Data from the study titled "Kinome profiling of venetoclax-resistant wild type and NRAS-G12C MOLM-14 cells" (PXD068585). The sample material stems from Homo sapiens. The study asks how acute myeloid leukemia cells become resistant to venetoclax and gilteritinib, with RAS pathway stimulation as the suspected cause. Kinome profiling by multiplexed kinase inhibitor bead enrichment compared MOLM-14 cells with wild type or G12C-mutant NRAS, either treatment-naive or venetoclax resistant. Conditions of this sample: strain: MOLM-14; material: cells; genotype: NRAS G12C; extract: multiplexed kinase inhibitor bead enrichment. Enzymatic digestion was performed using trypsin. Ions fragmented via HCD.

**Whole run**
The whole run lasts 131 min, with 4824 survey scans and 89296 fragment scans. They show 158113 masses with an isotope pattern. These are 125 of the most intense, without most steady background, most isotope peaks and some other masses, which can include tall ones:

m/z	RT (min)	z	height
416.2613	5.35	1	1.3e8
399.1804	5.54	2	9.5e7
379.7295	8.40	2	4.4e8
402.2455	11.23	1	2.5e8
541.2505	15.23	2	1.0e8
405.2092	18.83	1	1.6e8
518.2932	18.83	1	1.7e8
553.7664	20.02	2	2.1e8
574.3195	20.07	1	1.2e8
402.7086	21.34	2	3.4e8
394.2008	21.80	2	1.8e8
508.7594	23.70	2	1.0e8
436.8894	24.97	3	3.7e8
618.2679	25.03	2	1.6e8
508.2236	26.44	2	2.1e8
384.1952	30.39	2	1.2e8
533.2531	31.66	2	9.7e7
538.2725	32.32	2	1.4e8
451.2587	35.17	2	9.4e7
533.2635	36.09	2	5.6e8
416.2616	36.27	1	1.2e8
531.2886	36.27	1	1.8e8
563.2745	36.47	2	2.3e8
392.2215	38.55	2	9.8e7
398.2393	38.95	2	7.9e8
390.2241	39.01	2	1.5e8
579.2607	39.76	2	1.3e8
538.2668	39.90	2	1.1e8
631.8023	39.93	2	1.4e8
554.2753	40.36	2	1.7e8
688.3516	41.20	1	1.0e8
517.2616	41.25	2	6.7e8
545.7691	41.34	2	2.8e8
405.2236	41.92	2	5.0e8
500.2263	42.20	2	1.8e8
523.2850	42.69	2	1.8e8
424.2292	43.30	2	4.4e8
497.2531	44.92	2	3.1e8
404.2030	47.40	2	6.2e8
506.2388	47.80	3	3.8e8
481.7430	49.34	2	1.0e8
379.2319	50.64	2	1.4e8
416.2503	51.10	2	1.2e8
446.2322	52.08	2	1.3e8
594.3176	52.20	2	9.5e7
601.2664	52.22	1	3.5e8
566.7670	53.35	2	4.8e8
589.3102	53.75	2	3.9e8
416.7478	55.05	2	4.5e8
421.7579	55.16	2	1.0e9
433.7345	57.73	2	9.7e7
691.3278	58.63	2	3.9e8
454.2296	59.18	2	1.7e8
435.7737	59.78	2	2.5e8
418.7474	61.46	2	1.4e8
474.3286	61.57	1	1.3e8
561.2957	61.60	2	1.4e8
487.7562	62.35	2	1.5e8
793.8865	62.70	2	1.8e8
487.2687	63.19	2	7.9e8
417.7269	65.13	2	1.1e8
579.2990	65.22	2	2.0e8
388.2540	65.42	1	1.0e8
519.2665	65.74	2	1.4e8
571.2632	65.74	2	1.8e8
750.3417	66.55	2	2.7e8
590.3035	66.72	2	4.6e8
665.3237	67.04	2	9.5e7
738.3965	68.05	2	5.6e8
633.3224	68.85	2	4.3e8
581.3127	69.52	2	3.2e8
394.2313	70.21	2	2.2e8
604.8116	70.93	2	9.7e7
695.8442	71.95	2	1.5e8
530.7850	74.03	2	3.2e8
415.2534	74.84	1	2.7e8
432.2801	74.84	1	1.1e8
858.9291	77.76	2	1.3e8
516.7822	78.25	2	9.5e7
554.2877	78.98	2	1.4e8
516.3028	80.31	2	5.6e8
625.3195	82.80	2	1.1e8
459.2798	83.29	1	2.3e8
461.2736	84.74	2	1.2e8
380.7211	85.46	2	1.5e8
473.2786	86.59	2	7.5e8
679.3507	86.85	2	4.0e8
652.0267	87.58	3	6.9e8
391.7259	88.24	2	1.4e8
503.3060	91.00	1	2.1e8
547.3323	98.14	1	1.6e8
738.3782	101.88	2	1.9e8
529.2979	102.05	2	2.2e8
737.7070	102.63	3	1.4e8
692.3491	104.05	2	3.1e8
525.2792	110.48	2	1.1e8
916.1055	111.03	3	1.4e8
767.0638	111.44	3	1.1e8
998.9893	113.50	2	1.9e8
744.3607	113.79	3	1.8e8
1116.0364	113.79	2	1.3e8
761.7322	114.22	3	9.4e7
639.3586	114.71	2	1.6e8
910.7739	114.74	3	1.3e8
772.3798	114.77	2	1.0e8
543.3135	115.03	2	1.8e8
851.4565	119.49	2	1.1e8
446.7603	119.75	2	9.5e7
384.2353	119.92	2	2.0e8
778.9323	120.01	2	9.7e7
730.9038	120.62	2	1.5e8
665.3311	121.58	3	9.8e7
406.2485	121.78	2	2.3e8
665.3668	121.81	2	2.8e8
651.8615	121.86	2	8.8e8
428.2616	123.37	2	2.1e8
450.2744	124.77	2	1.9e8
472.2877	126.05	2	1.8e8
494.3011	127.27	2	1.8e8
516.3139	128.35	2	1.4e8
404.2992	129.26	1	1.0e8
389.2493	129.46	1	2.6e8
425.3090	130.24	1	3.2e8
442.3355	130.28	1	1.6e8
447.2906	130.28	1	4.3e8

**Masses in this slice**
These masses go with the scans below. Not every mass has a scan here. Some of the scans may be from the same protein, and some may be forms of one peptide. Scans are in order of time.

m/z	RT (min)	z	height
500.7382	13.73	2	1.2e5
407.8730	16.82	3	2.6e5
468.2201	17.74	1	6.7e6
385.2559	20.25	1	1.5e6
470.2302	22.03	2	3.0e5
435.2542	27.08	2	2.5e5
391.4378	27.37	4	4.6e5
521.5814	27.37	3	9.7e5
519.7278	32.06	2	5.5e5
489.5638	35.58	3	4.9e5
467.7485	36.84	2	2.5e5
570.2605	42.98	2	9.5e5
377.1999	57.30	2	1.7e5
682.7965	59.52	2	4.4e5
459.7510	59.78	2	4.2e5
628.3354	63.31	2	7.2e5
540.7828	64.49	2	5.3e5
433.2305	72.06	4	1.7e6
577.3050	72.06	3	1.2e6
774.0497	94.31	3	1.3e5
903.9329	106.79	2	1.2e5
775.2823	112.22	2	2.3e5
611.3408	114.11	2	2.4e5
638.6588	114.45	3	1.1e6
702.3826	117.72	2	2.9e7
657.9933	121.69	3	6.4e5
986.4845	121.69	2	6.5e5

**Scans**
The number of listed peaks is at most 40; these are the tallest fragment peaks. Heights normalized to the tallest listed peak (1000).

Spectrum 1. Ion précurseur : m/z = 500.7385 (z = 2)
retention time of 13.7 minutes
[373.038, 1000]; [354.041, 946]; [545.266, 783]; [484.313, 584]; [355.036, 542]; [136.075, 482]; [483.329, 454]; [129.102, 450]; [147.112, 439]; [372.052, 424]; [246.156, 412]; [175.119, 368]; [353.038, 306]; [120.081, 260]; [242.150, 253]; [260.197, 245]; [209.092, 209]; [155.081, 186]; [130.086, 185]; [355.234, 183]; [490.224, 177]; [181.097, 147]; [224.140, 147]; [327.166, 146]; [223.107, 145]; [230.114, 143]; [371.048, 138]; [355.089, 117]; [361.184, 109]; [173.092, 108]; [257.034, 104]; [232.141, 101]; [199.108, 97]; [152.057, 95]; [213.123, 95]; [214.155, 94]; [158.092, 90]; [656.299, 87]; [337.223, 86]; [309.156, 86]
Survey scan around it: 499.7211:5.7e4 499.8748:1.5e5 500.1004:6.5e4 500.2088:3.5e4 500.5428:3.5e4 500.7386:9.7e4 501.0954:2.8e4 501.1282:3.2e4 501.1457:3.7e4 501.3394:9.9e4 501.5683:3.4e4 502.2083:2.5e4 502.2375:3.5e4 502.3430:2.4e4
Match: EPTQPSDAR
Probability: 0.99
From: NUAK family SNF1-like kinase 1 (NUAK1, O60285)
Peaks accounted for: 158.092 (y1-NH3); 175.119 (y1); 199.108 (a2); 209.092 (b2-H2O); 246.156 (y2); 361.184 (y3); 545.266 (y5); 656.299 (y6-NH3)

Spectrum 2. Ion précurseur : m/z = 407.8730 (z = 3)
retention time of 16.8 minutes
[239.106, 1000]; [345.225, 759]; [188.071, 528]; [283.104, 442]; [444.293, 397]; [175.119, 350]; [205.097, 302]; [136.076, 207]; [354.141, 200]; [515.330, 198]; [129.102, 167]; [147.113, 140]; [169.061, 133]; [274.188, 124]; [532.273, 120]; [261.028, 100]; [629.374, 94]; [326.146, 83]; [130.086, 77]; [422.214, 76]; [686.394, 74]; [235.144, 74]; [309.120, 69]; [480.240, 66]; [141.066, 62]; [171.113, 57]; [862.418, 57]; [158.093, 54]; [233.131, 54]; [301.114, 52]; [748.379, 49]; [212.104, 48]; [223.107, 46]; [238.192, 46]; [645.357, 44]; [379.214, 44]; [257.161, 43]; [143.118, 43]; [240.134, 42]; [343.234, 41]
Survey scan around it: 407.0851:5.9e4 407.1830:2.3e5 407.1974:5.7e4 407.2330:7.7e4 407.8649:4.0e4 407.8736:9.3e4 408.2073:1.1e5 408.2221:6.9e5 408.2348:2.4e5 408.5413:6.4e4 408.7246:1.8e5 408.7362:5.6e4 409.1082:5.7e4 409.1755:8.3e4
Match: VYPNSTC(+57.02)KPR
Probability: 0.80
From: G1/S-specific cyclin-E1 (CCNE1, P24864), if the peptide is right
Peaks accounted for: 136.076 (Y immonium); 158.093 (y1-NH3); 175.119 (y1); 235.144 (a2); 480.240 (y8 2+); 748.379 (y6); 862.418 (y7)

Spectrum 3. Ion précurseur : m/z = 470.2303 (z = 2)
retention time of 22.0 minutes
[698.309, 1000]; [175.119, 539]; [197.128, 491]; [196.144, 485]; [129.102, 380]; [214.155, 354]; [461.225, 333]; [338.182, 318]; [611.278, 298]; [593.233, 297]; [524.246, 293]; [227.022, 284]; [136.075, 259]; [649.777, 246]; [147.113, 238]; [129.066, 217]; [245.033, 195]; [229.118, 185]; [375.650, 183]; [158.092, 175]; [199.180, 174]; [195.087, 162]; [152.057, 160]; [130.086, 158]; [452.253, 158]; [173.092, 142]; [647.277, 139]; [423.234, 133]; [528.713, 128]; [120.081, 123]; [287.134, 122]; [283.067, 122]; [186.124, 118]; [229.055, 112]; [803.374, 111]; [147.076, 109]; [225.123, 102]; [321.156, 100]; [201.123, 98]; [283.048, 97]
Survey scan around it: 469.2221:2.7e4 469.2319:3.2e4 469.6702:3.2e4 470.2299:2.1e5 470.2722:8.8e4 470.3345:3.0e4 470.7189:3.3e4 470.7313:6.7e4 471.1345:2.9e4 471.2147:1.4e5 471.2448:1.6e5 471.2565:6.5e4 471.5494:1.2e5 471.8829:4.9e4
Match: QISSGEYR
Probability: 0.99
From: NUAK family SNF1-like kinase 1 (NUAK1, O60285)
Peaks accounted for: 136.075 (Y immonium); 158.092 (y1-NH3); 175.119 (y1); 201.123 (internal IS); 214.155 (a2); 225.123 (b2-NH3); 321.156 (y2-NH3); 338.182 (y2); 461.225 (parent-H2O 2+); 524.246 (y4); 611.278 (y5); 698.309 (y6)

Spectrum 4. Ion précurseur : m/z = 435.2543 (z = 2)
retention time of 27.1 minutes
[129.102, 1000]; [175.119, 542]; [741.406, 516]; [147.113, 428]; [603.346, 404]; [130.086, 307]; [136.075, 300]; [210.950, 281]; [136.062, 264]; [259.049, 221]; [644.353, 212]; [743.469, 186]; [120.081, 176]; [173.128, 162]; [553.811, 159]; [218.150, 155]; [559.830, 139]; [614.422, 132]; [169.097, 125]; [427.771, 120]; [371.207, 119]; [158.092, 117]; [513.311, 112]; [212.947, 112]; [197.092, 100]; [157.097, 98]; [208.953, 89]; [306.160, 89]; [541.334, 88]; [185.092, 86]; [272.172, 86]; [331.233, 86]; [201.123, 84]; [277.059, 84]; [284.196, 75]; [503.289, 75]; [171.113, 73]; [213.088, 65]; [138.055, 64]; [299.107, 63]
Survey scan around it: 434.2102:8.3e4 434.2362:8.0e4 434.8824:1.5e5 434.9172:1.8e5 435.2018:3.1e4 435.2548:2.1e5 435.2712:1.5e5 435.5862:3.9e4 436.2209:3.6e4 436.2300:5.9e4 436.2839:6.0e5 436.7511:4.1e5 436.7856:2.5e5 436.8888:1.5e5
Match: KPMQLPR
Probability: 0.99
From: Cyclin-dependent kinase 19 (CDK19, Q9BWU1)
Peaks accounted for: 158.092 (y1-NH3); 175.119 (y1); 272.172 (y2); 371.207 (y6 2+); 513.311 (y4); 644.353 (y5); 741.406 (y6)

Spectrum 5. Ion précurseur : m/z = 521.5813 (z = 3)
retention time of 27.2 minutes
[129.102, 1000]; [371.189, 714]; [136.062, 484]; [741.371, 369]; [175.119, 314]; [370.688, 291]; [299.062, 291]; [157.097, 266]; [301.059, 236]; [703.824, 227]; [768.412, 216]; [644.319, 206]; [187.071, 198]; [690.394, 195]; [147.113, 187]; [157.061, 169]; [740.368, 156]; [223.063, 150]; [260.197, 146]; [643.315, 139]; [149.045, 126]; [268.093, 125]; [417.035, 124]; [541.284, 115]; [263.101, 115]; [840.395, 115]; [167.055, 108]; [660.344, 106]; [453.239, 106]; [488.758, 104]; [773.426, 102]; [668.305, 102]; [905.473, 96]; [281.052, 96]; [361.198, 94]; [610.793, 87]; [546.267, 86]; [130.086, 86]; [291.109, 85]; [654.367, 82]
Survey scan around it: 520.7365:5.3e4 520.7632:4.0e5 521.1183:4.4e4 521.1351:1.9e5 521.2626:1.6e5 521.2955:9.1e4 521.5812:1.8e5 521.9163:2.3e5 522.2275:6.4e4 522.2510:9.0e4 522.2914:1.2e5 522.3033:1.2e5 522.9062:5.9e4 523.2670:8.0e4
Match: GVADEDAHNIQTHR
Probability: 0.99
From: G1/S-specific cyclin-E1 (CCNE1, P24864)
Peaks accounted for: 129.102 (a2); 157.097 (b2); 175.119 (y1); 453.239 (y7 2+); 488.758 (y8 2+); 541.284 (y4); 546.267 (y9 2+); 610.793 (y10 2+); 654.367 (y5); 668.305 (y11 2+); 703.824 (y12 2+); 768.412 (y6); 905.473 (y7)

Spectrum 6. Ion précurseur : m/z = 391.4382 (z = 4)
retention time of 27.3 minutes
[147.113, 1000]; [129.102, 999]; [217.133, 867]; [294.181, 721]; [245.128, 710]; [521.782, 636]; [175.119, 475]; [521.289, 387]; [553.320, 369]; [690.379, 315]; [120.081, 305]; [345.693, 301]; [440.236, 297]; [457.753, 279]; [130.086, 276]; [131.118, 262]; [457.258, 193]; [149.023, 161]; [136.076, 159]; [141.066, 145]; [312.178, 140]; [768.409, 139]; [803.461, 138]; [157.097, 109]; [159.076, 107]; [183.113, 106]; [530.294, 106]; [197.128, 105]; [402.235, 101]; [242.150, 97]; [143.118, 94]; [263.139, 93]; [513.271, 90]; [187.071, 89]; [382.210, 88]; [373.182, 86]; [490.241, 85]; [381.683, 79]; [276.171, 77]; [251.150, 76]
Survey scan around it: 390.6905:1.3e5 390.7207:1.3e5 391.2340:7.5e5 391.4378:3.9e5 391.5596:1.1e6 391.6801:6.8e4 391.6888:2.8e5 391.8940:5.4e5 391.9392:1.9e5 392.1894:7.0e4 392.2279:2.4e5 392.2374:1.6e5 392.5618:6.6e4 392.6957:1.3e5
The same neutral mass as scan 5, at another charge and at about the same time. Shared peaks include that scan's b2, y1 and y6.
Match: GVADEDAHNIQTHR
Probability: 0.90
From: G1/S-specific cyclin-E1 (CCNE1, P24864)
Peaks accounted for: 129.102 (a2); 157.097 (b2); 175.119 (y1); 312.178 (y2); 768.409 (y6)
Likely co-fragmented peptide: LQQLHLQHR/3 at m/z 391.56, with 242.150 (b2); 440.236 (y3); 553.320 (y4); 690.379 (y5); 803.461 (y6)

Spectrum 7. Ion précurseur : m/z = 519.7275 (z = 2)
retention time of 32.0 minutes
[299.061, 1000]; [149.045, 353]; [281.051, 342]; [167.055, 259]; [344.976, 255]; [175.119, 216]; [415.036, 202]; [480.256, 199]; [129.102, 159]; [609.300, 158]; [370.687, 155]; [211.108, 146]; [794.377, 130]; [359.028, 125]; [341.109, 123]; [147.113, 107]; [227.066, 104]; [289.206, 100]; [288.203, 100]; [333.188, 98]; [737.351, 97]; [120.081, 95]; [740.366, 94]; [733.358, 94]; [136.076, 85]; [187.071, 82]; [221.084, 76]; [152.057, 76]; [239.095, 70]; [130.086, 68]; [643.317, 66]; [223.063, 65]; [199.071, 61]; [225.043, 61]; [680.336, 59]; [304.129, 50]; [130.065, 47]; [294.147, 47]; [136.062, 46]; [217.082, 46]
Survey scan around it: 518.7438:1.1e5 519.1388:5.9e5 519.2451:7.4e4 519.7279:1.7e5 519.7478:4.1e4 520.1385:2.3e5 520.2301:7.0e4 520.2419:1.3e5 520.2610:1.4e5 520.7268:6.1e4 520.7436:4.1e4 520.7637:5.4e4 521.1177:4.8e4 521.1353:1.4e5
Match: EDGGAEFSAR
Probability: 0.99
From: G1/S-specific cyclin-E1 (CCNE1, P24864)
Peaks accounted for: 120.081 (F immonium); 175.119 (y1); 217.082 (a2); 227.066 (b2-H2O); 333.188 (y3); 341.109 (b4-H2O); 480.256 (y4); 609.300 (y5); 680.336 (y6); 737.351 (y7); 794.377 (y8)

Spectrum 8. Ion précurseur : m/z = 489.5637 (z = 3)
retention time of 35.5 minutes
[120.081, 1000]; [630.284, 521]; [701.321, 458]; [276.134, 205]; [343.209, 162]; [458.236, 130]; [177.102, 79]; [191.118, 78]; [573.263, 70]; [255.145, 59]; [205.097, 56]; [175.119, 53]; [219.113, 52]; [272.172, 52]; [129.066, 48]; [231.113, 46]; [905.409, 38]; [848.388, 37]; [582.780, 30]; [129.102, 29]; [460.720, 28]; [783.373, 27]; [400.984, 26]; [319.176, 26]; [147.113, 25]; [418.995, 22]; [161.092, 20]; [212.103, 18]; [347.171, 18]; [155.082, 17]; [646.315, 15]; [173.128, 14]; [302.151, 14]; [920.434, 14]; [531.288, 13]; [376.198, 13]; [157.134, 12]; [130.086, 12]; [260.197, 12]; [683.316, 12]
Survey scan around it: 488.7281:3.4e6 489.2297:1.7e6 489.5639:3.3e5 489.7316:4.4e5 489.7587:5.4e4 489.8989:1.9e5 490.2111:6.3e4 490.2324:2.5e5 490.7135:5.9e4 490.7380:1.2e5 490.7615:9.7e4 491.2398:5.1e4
Match: TSNPFHHDQLDR
Probability: 0.99
From: Cyclin-dependent kinase 19 (CDK19, Q9BWU1)
Peaks accounted for: 120.081 (F immonium); 161.092 (a2); 175.119 (y1); 460.720 (y7 2+); 531.288 (y4); 582.780 (y9 2+); 646.315 (y5); 683.316 (y11 2+); 783.373 (y6); 920.434 (y7)

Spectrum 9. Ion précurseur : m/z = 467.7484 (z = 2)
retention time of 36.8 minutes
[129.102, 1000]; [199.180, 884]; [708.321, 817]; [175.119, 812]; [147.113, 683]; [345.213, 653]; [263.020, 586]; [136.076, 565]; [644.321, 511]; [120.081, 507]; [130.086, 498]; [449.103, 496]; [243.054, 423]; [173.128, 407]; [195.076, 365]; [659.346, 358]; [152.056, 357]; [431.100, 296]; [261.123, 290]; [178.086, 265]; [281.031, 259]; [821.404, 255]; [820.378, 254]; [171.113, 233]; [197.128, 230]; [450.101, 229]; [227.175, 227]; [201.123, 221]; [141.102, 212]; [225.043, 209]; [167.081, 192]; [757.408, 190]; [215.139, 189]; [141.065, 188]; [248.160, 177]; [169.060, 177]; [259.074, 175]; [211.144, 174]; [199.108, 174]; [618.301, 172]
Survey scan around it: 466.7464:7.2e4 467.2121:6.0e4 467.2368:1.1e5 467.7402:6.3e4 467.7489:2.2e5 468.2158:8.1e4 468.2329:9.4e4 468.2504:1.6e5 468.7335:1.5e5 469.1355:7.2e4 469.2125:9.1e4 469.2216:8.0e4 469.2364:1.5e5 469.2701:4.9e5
Match: LLTM(+15.99)DPTK
Probability: 0.99
From: Cyclin-dependent kinase 19 (CDK19, Q9BWU1)
Peaks accounted for: 129.102 (y1-H2O); 130.086 (y1-NH3); 147.113 (y1); 199.180 (a2); 227.175 (b2); 248.160 (y2); 345.213 (y3); 644.321 (y6-CH4SO); 708.321 (y6); 757.408 (y7-CH4SO); 821.404 (y7)

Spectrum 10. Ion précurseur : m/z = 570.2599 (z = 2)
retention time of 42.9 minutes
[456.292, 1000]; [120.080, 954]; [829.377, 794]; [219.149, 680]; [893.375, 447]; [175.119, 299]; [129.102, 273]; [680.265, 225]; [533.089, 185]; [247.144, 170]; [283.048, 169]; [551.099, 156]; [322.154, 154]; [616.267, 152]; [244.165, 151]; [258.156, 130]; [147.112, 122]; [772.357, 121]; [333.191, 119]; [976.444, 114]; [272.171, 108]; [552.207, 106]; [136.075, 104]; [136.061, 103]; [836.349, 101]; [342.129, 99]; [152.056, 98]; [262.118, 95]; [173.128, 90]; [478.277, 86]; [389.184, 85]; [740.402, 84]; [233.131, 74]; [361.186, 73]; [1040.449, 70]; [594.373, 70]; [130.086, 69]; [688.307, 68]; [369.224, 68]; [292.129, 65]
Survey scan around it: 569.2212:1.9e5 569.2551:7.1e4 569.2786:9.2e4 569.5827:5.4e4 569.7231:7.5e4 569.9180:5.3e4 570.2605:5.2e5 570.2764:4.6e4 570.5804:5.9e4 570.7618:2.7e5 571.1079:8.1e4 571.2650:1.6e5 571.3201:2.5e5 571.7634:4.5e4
Match: VFGGVQDDM(+15.99)R
Probability: 0.99
From: Aldehyde dehydrogenase X, mitochondrial (ALDH1B1, P30837)
Peaks accounted for: 120.080 (F immonium); 175.119 (y1); 219.149 (a2); 247.144 (b2); 258.156 (y2-CH4SO); 262.118 (internal FGG); 322.154 (y2); 333.191 (a4); 361.186 (b4); 552.207 (y4); 616.267 (y5-CH4SO); 680.265 (y5); 772.357 (y7-CH4SO); 829.377 (y8-CH4SO); 836.349 (y7); 893.375 (y8); 976.444 (y9-CH4SO); 1040.449 (y9)

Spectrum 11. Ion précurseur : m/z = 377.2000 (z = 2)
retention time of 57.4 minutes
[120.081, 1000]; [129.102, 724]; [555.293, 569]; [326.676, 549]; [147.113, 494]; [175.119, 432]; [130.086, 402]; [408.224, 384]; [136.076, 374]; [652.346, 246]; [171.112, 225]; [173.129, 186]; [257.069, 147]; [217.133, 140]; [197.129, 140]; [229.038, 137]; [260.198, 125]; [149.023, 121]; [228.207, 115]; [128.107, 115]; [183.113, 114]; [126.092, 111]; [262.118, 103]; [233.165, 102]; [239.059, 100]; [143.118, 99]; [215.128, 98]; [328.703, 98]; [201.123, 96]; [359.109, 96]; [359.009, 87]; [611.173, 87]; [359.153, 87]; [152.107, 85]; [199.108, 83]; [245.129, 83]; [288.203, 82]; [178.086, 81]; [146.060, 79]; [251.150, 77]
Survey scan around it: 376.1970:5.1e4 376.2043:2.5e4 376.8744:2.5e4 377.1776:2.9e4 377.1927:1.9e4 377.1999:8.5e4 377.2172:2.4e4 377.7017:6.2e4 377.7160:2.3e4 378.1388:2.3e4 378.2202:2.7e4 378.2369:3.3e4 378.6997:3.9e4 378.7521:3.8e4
Match: TPFGGFK
Probability: 0.95
From: Aldehyde dehydrogenase X, mitochondrial (ALDH1B1, P30837)
Peaks accounted for: 120.081 (F immonium); 129.102 (y1-H2O); 130.086 (y1-NH3); 147.113 (y1); 171.112 (a2); 199.108 (b2); 217.133 (internal PF-CO); 245.129 (internal PF); 262.118 (internal FGG); 326.676 (y6 2+); 408.224 (y4); 555.293 (y5); 652.346 (y6)

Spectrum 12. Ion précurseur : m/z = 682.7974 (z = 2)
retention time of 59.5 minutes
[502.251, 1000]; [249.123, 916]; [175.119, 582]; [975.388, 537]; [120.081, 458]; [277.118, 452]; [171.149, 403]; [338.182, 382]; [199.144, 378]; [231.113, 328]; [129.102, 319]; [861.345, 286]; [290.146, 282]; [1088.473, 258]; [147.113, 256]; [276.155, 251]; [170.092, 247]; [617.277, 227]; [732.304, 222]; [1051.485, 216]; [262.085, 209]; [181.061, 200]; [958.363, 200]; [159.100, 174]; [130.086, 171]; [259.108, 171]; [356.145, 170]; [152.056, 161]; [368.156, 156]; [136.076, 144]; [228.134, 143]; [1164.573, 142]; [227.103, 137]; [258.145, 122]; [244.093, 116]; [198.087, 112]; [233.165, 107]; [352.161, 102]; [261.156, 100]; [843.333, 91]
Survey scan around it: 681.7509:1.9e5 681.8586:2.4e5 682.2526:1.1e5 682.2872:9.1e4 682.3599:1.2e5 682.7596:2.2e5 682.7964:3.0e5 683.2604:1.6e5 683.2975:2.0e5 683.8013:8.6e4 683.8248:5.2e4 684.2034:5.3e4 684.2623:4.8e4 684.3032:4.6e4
Match: EFLNEDDPEEK
Probability: 0.99
From: Cyclin-dependent kinase 19 (CDK19, Q9BWU1)
Peaks accounted for: 120.081 (F immonium); 129.102 (y1-H2O); 130.086 (y1-NH3); 147.113 (y1); 227.103 (internal PE); 228.134 (internal LN); 244.093 (internal NE); 249.123 (a2); 258.145 (y2-H2O); 259.108 (b2-H2O); 276.155 (y2); 277.118 (b2); 356.145 (internal PEE); 502.251 (y4); 617.277 (y5); 732.304 (y6); 843.333 (y7-H2O); 861.345 (y7); 958.363 (y8-NH3); 975.388 (y8); 1088.473 (y9)

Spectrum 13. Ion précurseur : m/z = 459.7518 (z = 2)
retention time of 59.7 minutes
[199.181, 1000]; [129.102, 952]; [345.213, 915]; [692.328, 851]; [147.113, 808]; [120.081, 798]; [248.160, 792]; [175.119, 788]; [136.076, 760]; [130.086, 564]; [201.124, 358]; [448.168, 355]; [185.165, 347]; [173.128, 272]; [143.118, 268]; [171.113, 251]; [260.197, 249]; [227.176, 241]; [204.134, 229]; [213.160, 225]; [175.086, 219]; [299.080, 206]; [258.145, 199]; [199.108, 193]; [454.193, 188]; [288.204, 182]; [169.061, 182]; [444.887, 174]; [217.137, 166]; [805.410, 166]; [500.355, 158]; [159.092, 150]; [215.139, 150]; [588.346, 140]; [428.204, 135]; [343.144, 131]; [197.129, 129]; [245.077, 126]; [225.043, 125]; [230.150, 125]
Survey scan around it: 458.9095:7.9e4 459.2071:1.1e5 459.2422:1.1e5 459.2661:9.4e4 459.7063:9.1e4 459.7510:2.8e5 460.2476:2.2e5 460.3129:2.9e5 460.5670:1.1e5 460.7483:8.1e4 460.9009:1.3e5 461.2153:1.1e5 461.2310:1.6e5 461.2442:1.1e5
Against scan 9, the neutral mass is about 15.99 Da lighter. The peaks in common include scan 9's b2, y1, y2 and y3. Shifted by that mass: that scan's y6 to 692.328, y7 to 805.410.
Match: LLTMDPTK
Probability: 0.98
From: Cyclin-dependent kinase 19 (CDK19, Q9BWU1)
Peaks accounted for: 129.102 (y1-H2O); 130.086 (y1-NH3); 147.113 (y1); 199.181 (a2); 227.176 (b2); 230.150 (y2-H2O); 248.160 (y2); 345.213 (y3); 692.328 (y6); 805.410 (y7)

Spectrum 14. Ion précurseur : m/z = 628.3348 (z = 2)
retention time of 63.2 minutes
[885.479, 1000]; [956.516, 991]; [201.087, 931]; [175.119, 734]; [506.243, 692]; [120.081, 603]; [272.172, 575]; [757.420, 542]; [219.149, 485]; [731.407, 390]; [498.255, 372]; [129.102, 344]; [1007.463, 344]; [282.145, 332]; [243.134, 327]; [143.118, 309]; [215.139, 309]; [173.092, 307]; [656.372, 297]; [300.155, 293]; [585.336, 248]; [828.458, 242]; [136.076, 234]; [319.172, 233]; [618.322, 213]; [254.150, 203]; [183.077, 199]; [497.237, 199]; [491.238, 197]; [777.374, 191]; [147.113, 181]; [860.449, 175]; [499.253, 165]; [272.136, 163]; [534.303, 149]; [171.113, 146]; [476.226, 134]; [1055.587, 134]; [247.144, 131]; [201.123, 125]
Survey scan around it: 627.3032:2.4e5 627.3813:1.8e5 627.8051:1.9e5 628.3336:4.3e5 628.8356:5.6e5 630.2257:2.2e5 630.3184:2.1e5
Match: EAVAGATAALEPR
Probability: 0.99
From: NUAK family SNF1-like kinase 1 (NUAK1, O60285)
Peaks accounted for: 143.118 (internal AV-CO); 171.113 (internal AV); 173.092 (a2); 175.119 (y1); 183.077 (b2-H2O); 201.087 (b2); 215.139 (internal LE-CO); 243.134 (internal LE); 272.172 (y2); 282.145 (b3-H2O); 300.155 (b3); 499.253 (b6); 585.336 (y5); 656.372 (y6); 757.420 (y7); 828.458 (y8); 885.479 (y9); 956.516 (y10); 1055.587 (y11)

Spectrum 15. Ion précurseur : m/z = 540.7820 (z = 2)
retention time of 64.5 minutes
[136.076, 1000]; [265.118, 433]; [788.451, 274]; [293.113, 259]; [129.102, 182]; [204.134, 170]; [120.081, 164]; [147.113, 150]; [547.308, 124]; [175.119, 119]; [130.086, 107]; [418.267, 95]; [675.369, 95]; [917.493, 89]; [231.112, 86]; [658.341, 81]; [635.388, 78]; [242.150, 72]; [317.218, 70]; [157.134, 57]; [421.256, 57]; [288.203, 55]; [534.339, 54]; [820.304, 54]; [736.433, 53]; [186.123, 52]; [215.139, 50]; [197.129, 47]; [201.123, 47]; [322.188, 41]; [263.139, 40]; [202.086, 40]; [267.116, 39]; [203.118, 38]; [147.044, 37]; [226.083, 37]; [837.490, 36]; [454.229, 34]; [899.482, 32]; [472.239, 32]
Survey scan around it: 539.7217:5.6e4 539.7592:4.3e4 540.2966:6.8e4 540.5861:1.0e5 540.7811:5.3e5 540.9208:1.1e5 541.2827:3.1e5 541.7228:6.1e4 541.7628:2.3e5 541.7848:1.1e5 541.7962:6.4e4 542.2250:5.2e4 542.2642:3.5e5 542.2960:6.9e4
Match: YELQETLGK
Probability: 0.99
From: NUAK family SNF1-like kinase 1 (NUAK1, O60285)
Peaks accounted for: 129.102 (y1-H2O); 130.086 (y1-NH3); 136.076 (Y immonium); 147.113 (y1); 186.123 (y2-H2O); 197.129 (internal TL-H2O); 201.123 (y4-NH3 2+); 204.134 (y2); 215.139 (internal TL); 242.150 (internal LQ); 265.118 (a2); 293.113 (b2); 317.218 (y3); 418.267 (y4); 472.239 (internal LQET); 547.308 (y5); 658.341 (y6-NH3); 675.369 (y6); 788.451 (y7); 899.482 (y8-H2O); 917.493 (y8)
Likely co-fragmented peptide: ENTTTIVFR/2 at m/z 540.79, with 175.119 (y1); 322.188 (y2); 421.256 (y3); 534.339 (y4); 635.388 (y5); 736.433 (y6)

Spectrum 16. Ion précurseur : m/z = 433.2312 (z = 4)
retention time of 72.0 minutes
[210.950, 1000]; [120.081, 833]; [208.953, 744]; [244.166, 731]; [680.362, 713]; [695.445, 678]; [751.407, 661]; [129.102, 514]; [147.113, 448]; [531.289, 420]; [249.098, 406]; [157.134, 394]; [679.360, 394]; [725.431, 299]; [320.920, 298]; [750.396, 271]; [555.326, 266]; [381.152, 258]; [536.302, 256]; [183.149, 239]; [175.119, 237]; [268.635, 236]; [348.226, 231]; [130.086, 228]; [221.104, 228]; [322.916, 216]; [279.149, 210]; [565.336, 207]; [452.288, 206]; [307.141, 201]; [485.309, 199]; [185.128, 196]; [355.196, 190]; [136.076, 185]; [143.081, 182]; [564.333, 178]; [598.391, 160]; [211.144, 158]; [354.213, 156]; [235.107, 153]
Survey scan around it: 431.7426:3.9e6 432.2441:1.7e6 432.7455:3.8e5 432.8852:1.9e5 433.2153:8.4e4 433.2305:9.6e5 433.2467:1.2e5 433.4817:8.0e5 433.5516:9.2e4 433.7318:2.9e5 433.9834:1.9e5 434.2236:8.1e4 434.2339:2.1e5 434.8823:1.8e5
Match: DQHFLEQHPLLQPK
Probability: 0.90
From: G1/S-specific cyclin-E1 (CCNE1, P24864)
Peaks accounted for: 120.081 (F immonium); 129.102 (y1-H2O); 130.086 (y1-NH3); 147.113 (y1); 244.166 (y2); 348.226 (y6 2+); 354.213 (y3-H2O); 355.196 (y3-NH3); 381.152 (b3); 452.288 (internal PLLQ); 485.309 (y4); 536.302 (y9-H2O 2+); 598.391 (y5); 695.445 (y6)

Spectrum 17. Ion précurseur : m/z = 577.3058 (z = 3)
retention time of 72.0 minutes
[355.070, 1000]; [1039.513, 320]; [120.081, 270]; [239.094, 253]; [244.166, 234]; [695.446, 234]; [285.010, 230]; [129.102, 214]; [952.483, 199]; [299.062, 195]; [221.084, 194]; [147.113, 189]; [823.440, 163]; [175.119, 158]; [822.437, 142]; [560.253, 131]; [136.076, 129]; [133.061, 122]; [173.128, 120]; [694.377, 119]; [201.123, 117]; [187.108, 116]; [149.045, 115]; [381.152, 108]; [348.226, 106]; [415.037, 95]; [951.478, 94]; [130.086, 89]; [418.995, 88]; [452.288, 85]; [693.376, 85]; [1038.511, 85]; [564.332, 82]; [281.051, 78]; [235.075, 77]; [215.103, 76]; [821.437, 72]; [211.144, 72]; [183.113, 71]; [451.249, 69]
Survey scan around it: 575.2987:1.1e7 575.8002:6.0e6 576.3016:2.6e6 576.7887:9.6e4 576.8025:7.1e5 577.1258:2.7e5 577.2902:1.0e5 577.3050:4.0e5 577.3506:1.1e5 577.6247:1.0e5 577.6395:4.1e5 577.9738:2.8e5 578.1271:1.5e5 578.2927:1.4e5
Same neutral mass as scan 16, at another charge and at about the same time. The peaks in common include that scan's b3, y1, y2, y6 and y6 2+.
Match: DQHFLEQHPLLQPK
Probability: 0.90
From: G1/S-specific cyclin-E1 (CCNE1, P24864)
Peaks accounted for: 120.081 (F immonium); 129.102 (y1-H2O); 130.086 (y1-NH3); 147.113 (y1); 244.166 (y2); 348.226 (y6 2+); 381.152 (b3); 695.446 (y6)

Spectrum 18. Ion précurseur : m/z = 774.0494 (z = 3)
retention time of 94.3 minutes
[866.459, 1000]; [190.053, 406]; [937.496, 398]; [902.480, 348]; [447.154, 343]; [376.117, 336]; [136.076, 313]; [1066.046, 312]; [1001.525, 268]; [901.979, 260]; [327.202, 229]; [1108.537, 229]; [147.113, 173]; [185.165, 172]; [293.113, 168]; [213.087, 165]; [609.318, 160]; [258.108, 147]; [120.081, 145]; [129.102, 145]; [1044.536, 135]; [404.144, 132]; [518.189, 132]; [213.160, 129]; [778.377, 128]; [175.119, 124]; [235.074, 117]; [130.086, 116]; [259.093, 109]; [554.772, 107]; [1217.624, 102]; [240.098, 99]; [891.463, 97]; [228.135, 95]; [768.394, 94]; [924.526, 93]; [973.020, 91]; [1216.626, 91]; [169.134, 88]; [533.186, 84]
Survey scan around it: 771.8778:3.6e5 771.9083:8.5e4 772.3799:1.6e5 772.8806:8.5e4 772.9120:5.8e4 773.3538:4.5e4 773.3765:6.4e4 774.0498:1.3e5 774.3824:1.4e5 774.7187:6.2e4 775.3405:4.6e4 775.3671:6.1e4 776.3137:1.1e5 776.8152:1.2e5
Match: (+42.01)-M(+15.99)EGAAAPVAGDRPDLGLGAPGSPR
Probability: 0.90
From: NUAK family SNF1-like kinase 1 (NUAK1, O60285)
Peaks accounted for: 175.119 (y1); 190.053 (b1); 213.087 (internal PD); 228.135 (internal VAG); 240.098 (internal EGA-H2O); 258.108 (internal EGA); 376.117 (b3); 447.154 (b4); 518.189 (b5); 768.394 (y16 2+); 866.459 (y18 2+); 901.979 (y19 2+); 902.480 (y19 2+ iso1); 924.526 (y10); 937.496 (y20 2+); 973.020 (y21 2+); 1001.525 (y22 2+); 1066.046 (y23 2+)

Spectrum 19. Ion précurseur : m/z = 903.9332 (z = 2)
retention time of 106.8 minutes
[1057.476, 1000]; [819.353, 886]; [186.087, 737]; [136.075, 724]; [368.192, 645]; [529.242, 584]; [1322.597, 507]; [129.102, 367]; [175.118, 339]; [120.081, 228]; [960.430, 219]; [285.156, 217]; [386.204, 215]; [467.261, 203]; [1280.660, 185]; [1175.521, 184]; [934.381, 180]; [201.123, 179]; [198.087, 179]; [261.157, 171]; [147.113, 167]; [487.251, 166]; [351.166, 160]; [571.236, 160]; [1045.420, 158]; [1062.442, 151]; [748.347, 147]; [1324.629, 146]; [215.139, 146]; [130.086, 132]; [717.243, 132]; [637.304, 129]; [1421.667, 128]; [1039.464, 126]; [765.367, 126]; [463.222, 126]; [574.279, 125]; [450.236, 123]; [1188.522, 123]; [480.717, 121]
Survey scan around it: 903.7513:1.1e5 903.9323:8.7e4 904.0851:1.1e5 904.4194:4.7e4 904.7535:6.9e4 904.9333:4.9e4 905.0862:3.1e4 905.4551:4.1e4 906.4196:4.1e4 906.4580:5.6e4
Match: ANVTVFLQDPDEEMAK
Probability: 0.99
From: G1/S-specific cyclin-E1 (CCNE1, P24864)
Peaks accounted for: 120.081 (F immonium); 129.102 (y1-H2O); 130.086 (y1-NH3); 147.113 (y1); 186.087 (b2); 201.123 (y2-NH3); 285.156 (b3); 368.192 (b4-H2O); 386.204 (b4); 467.261 (b5-H2O); 819.353 (y7); 934.381 (y8); 1045.420 (y9-NH3); 1062.442 (y9); 1175.521 (y10); 1322.597 (y11); 1421.667 (y12)

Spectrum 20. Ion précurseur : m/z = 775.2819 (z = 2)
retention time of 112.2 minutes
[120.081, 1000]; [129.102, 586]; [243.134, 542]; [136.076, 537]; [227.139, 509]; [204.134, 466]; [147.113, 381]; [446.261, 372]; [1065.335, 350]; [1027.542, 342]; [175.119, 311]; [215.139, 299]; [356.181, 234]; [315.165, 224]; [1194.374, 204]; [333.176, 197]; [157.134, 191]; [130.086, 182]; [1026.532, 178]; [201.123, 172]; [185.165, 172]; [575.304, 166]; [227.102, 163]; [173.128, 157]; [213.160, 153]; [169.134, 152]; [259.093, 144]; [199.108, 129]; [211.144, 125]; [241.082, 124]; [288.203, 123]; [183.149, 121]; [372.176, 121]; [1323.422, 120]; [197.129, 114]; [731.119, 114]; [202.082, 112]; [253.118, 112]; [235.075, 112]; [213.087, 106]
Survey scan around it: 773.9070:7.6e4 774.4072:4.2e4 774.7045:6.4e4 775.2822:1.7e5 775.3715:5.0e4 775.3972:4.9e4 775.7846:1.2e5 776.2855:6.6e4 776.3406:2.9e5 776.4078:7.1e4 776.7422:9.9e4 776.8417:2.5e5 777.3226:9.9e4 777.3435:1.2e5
Match: no confident match

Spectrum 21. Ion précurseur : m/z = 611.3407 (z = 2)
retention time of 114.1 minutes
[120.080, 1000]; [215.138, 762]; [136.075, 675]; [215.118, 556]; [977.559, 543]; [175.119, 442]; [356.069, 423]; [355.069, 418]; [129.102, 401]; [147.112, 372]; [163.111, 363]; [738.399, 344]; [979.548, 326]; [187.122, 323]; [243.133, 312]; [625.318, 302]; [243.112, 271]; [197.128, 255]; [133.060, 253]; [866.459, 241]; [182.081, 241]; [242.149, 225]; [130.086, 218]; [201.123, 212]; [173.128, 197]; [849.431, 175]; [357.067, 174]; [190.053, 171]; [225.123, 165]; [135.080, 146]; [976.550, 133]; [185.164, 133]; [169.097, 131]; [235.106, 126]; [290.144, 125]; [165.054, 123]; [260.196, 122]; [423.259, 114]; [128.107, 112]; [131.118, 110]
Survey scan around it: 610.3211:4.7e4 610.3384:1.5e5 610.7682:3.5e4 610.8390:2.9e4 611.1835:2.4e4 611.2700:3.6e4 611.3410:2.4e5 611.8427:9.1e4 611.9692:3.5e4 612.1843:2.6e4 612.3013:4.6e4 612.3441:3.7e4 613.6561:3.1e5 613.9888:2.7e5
Match: EIIQLSDYLK
Probability: 0.99
From: TRAF3-interacting JNK-activating modulator (TRAF3IP3, Q9Y228)
Peaks accounted for: 129.102 (y1-H2O); 130.086 (y1-NH3); 136.075 (Y immonium); 147.112 (y1); 215.138 (a2); 225.123 (b2-H2O); 243.133 (b2); 260.196 (y2); 423.259 (y3); 625.318 (y5); 738.399 (y6); 849.431 (y7-NH3); 866.459 (y7); 979.548 (y8)

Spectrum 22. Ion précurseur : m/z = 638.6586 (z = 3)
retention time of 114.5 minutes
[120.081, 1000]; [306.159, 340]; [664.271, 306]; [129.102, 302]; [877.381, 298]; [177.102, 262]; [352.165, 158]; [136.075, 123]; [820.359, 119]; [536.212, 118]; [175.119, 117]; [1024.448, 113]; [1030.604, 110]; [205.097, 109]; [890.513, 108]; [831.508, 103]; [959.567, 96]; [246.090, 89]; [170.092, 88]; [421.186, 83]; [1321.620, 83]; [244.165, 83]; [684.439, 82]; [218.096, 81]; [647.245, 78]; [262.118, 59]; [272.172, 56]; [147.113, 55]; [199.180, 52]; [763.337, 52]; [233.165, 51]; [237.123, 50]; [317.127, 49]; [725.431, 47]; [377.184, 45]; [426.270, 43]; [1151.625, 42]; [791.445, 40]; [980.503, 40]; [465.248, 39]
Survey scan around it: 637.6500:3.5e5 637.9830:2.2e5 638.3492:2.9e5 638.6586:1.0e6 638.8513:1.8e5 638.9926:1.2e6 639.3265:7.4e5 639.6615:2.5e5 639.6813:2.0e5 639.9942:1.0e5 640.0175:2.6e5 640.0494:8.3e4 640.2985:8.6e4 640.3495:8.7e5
Match: GFFIKPTVFGGVQDDMR
Probability: 0.99
From: Aldehyde dehydrogenase X, mitochondrial (ALDH1B1, P30837)
Peaks accounted for: 120.081 (F immonium); 175.119 (y1); 177.102 (a2); 205.097 (b2); 262.118 (internal FGG); 306.159 (y2); 352.165 (b3); 421.186 (y3); 426.270 (internal KPTV); 465.248 (b4); 536.212 (y4); 647.245 (y5-NH3); 664.271 (y5); 763.337 (y6); 791.445 (b7); 820.359 (y7); 877.381 (y8); 890.513 (b8); 1024.448 (y9); 1151.625 (b11); 1321.620 (y12)
Likely co-fragmented peptide: NMAQFSVLLPR/2 at m/z 638.35, with 246.090 (b2); 272.172 (y2); 317.127 (b3); 684.439 (y6); 831.508 (y7); 959.567 (y8); 1030.604 (y9)

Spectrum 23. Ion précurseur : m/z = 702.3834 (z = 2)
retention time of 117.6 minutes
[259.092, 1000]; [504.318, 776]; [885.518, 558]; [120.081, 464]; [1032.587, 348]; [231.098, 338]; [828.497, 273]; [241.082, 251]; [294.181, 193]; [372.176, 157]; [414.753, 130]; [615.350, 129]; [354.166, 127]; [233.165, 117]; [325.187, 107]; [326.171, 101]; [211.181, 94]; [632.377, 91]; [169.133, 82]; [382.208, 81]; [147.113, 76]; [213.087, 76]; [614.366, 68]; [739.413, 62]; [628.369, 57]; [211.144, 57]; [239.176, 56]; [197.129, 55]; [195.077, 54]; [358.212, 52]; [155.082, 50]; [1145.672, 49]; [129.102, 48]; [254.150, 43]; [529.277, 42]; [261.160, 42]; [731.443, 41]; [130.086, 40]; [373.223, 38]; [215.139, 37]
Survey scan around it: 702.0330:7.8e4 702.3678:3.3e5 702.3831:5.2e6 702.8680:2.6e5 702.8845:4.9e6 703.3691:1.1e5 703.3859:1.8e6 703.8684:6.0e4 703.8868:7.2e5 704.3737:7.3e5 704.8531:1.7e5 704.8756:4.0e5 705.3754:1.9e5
Match: EEIFGPVQPLFK
Probability: 0.99
From: Aldehyde dehydrogenase X, mitochondrial (ALDH1B1, P30837)
Peaks accounted for: 120.081 (F immonium); 129.102 (y1-H2O); 130.086 (y1-NH3); 147.113 (y1); 155.082 (internal GP); 169.133 (internal PV-CO); 197.129 (internal PV); 211.144 (internal PL); 231.098 (a2); 233.165 (internal IF-CO); 241.082 (b2-H2O); 254.150 (internal GPV); 259.092 (b2); 261.160 (internal IF); 294.181 (y2); 325.187 (internal PVQ); 354.166 (b3-H2O); 358.212 (internal PLF); 372.176 (b3); 382.208 (internal GPVQ); 414.753 (y7 2+); 504.318 (y4); 615.350 (y5-NH3); 632.377 (y5); 731.443 (y6); 828.497 (y7); 885.518 (y8); 1032.587 (y9); 1145.672 (y10)

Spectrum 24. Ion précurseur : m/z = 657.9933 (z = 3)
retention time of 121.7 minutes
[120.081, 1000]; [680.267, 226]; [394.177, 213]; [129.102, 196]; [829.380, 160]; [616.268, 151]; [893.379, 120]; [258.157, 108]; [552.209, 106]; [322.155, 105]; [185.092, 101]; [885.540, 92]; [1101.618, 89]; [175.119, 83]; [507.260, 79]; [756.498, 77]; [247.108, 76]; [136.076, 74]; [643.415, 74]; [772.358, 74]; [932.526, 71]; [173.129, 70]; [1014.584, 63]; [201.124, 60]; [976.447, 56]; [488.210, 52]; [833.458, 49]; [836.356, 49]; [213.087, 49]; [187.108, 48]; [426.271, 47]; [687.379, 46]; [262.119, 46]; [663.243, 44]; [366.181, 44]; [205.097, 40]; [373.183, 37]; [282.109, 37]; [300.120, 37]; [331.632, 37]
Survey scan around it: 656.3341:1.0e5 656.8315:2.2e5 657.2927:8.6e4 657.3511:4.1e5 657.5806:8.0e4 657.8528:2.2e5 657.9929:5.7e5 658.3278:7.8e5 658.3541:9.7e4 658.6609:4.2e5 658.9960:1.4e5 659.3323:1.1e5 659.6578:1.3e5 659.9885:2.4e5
Against scan 10, this peptide measures about 832.45 Da heavier. The peaks in common include that scan's y1, y2, y4, y5, y7 and y8.
Match: (+42.01)-GFFIKPTVFGGVQDDM(+15.99)R
Probability: 0.85
From: Aldehyde dehydrogenase X, mitochondrial (ALDH1B1, P30837)
Peaks accounted for: 120.081 (F immonium); 173.129 (internal TV-CO); 175.119 (y1); 201.124 (internal TV); 205.097 (internal FG); 247.108 (b2); 258.157 (y2-CH4SO); 262.119 (internal FGG); 322.155 (y2); 331.632 (y5-H2O 2+); 366.181 (a3); 373.183 (y3-CH4SO); 394.177 (b3); 426.271 (internal KPTV); 488.210 (y4-CH4SO); 507.260 (b4); 552.209 (y4); 616.268 (y5-CH4SO); 663.243 (y5-NH3); 680.267 (y5); 772.358 (y7-CH4SO); 829.380 (y8-CH4SO); 833.458 (b7); 836.356 (y7); 893.379 (y8); 932.526 (b8); 976.447 (y9-CH4SO)

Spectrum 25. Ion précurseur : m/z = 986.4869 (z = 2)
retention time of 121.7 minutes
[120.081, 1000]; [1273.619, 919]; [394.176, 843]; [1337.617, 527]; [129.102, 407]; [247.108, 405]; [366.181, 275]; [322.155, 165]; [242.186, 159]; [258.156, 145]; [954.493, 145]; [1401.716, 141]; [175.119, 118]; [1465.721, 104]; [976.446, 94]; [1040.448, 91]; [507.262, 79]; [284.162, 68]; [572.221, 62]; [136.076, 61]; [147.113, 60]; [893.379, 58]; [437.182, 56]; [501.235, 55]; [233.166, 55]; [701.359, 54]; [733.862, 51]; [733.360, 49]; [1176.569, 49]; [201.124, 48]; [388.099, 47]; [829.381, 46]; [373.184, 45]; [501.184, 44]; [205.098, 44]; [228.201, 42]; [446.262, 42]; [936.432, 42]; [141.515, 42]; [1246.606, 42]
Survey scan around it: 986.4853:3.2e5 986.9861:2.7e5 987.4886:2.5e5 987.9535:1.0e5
Same neutral mass as scan 24, at another charge and at about the same time. Shared peaks include that scan's b2, b3, b4, y1, y2 and y8.
Match: (+42.01)-GFFIKPTVFGGVQDDM(+15.99)R
Probability: 0.80
From: Aldehyde dehydrogenase X, mitochondrial (ALDH1B1, P30837), if the peptide is right
Peaks accounted for: 120.081 (F immonium); 175.119 (y1); 201.124 (internal TV); 205.098 (internal FG); 242.186 (internal IK); 247.108 (b2); 258.156 (y2-CH4SO); 322.155 (y2); 366.181 (a3); 373.184 (y3-CH4SO); 394.176 (b3); 437.182 (y3); 507.262 (b4); 701.359 (y13-CH4SO 2+); 733.360 (y13 2+); 733.862 (y13 2+ iso1); 829.381 (y8-CH4SO); 893.379 (y8); 954.493 (parent-CH4SO 2+); 976.446 (y9-CH4SO); 1040.448 (y9); 1176.569 (y11-CH4SO); 1273.619 (y12-CH4SO); 1337.617 (y12); 1401.716 (y13-CH4SO); 1465.721 (y13)

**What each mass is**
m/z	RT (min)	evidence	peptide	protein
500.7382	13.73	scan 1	EPTQPSDAR	NUAK1
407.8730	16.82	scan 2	VYPNSTC(+57.02)KPR (uncertain)	CCNE1, if the peptide is right
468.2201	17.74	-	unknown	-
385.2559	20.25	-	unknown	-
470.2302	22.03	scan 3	QISSGEYR	NUAK1
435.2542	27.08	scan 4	KPMQLPR	CDK19
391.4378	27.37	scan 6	GVADEDAHNIQTHR	CCNE1
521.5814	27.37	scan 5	GVADEDAHNIQTHR	CCNE1
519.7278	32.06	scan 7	EDGGAEFSAR	CCNE1
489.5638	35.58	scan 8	TSNPFHHDQLDR	CDK19
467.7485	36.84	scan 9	LLTM(+15.99)DPTK	CDK19
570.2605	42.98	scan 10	VFGGVQDDM(+15.99)R	ALDH1B1
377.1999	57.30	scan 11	TPFGGFK	ALDH1B1
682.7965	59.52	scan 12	EFLNEDDPEEK	CDK19
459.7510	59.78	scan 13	LLTMDPTK	CDK19
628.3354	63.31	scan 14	EAVAGATAALEPR	NUAK1
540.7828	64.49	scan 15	YELQETLGK	NUAK1
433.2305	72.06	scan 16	DQHFLEQHPLLQPK	CCNE1
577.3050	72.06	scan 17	DQHFLEQHPLLQPK	CCNE1
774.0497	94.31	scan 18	(+42.01)-M(+15.99)EGAAAPVAGDRPDLGLGAPGSPR	NUAK1
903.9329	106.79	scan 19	ANVTVFLQDPDEEMAK	CCNE1
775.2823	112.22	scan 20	unknown	-
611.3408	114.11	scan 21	EIIQLSDYLK	TRAF3IP3
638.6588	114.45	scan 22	GFFIKPTVFGGVQDDMR	ALDH1B1
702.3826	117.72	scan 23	EEIFGPVQPLFK	ALDH1B1
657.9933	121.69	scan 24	(+42.01)-GFFIKPTVFGGVQDDM(+15.99)R	ALDH1B1
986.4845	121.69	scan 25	(+42.01)-GFFIKPTVFGGVQDDM(+15.99)R (uncertain)	ALDH1B1, if the peptide is right

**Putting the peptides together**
- Scans 1, 3, 14, 15 and 18: 5 peptides of NUAK family SNF1-like kinase 1 (NUAK1, O60285). These scans cover residues 1-37, 55-63 and 264-280 of its 661 residues.
- Scans 4, 8, 9, 12 and 13: 4 peptides of Cyclin-dependent kinase 19 (CDK19, Q9BWU1). These scans cover residues 119-125, 243-254, 315-322 and 357-367 of its 502 residues.
- Scans 5, 6, 7, 16, 17 and 19: 4 peptides of G1/S-specific cyclin-E1 (CCNE1, P24864). These scans cover residues 18-27, 33-48, 130-143 and 351-364 of its 410 residues. Scan 2 may belong here too.
- Scans 10, 11, 22, 23 and 24: 4 peptides of Aldehyde dehydrogenase X, mitochondrial (ALDH1B1, P30837). These scans cover residues 395-411, 415-426 and 480-486 of its 517 residues. Scan 25 may belong here too.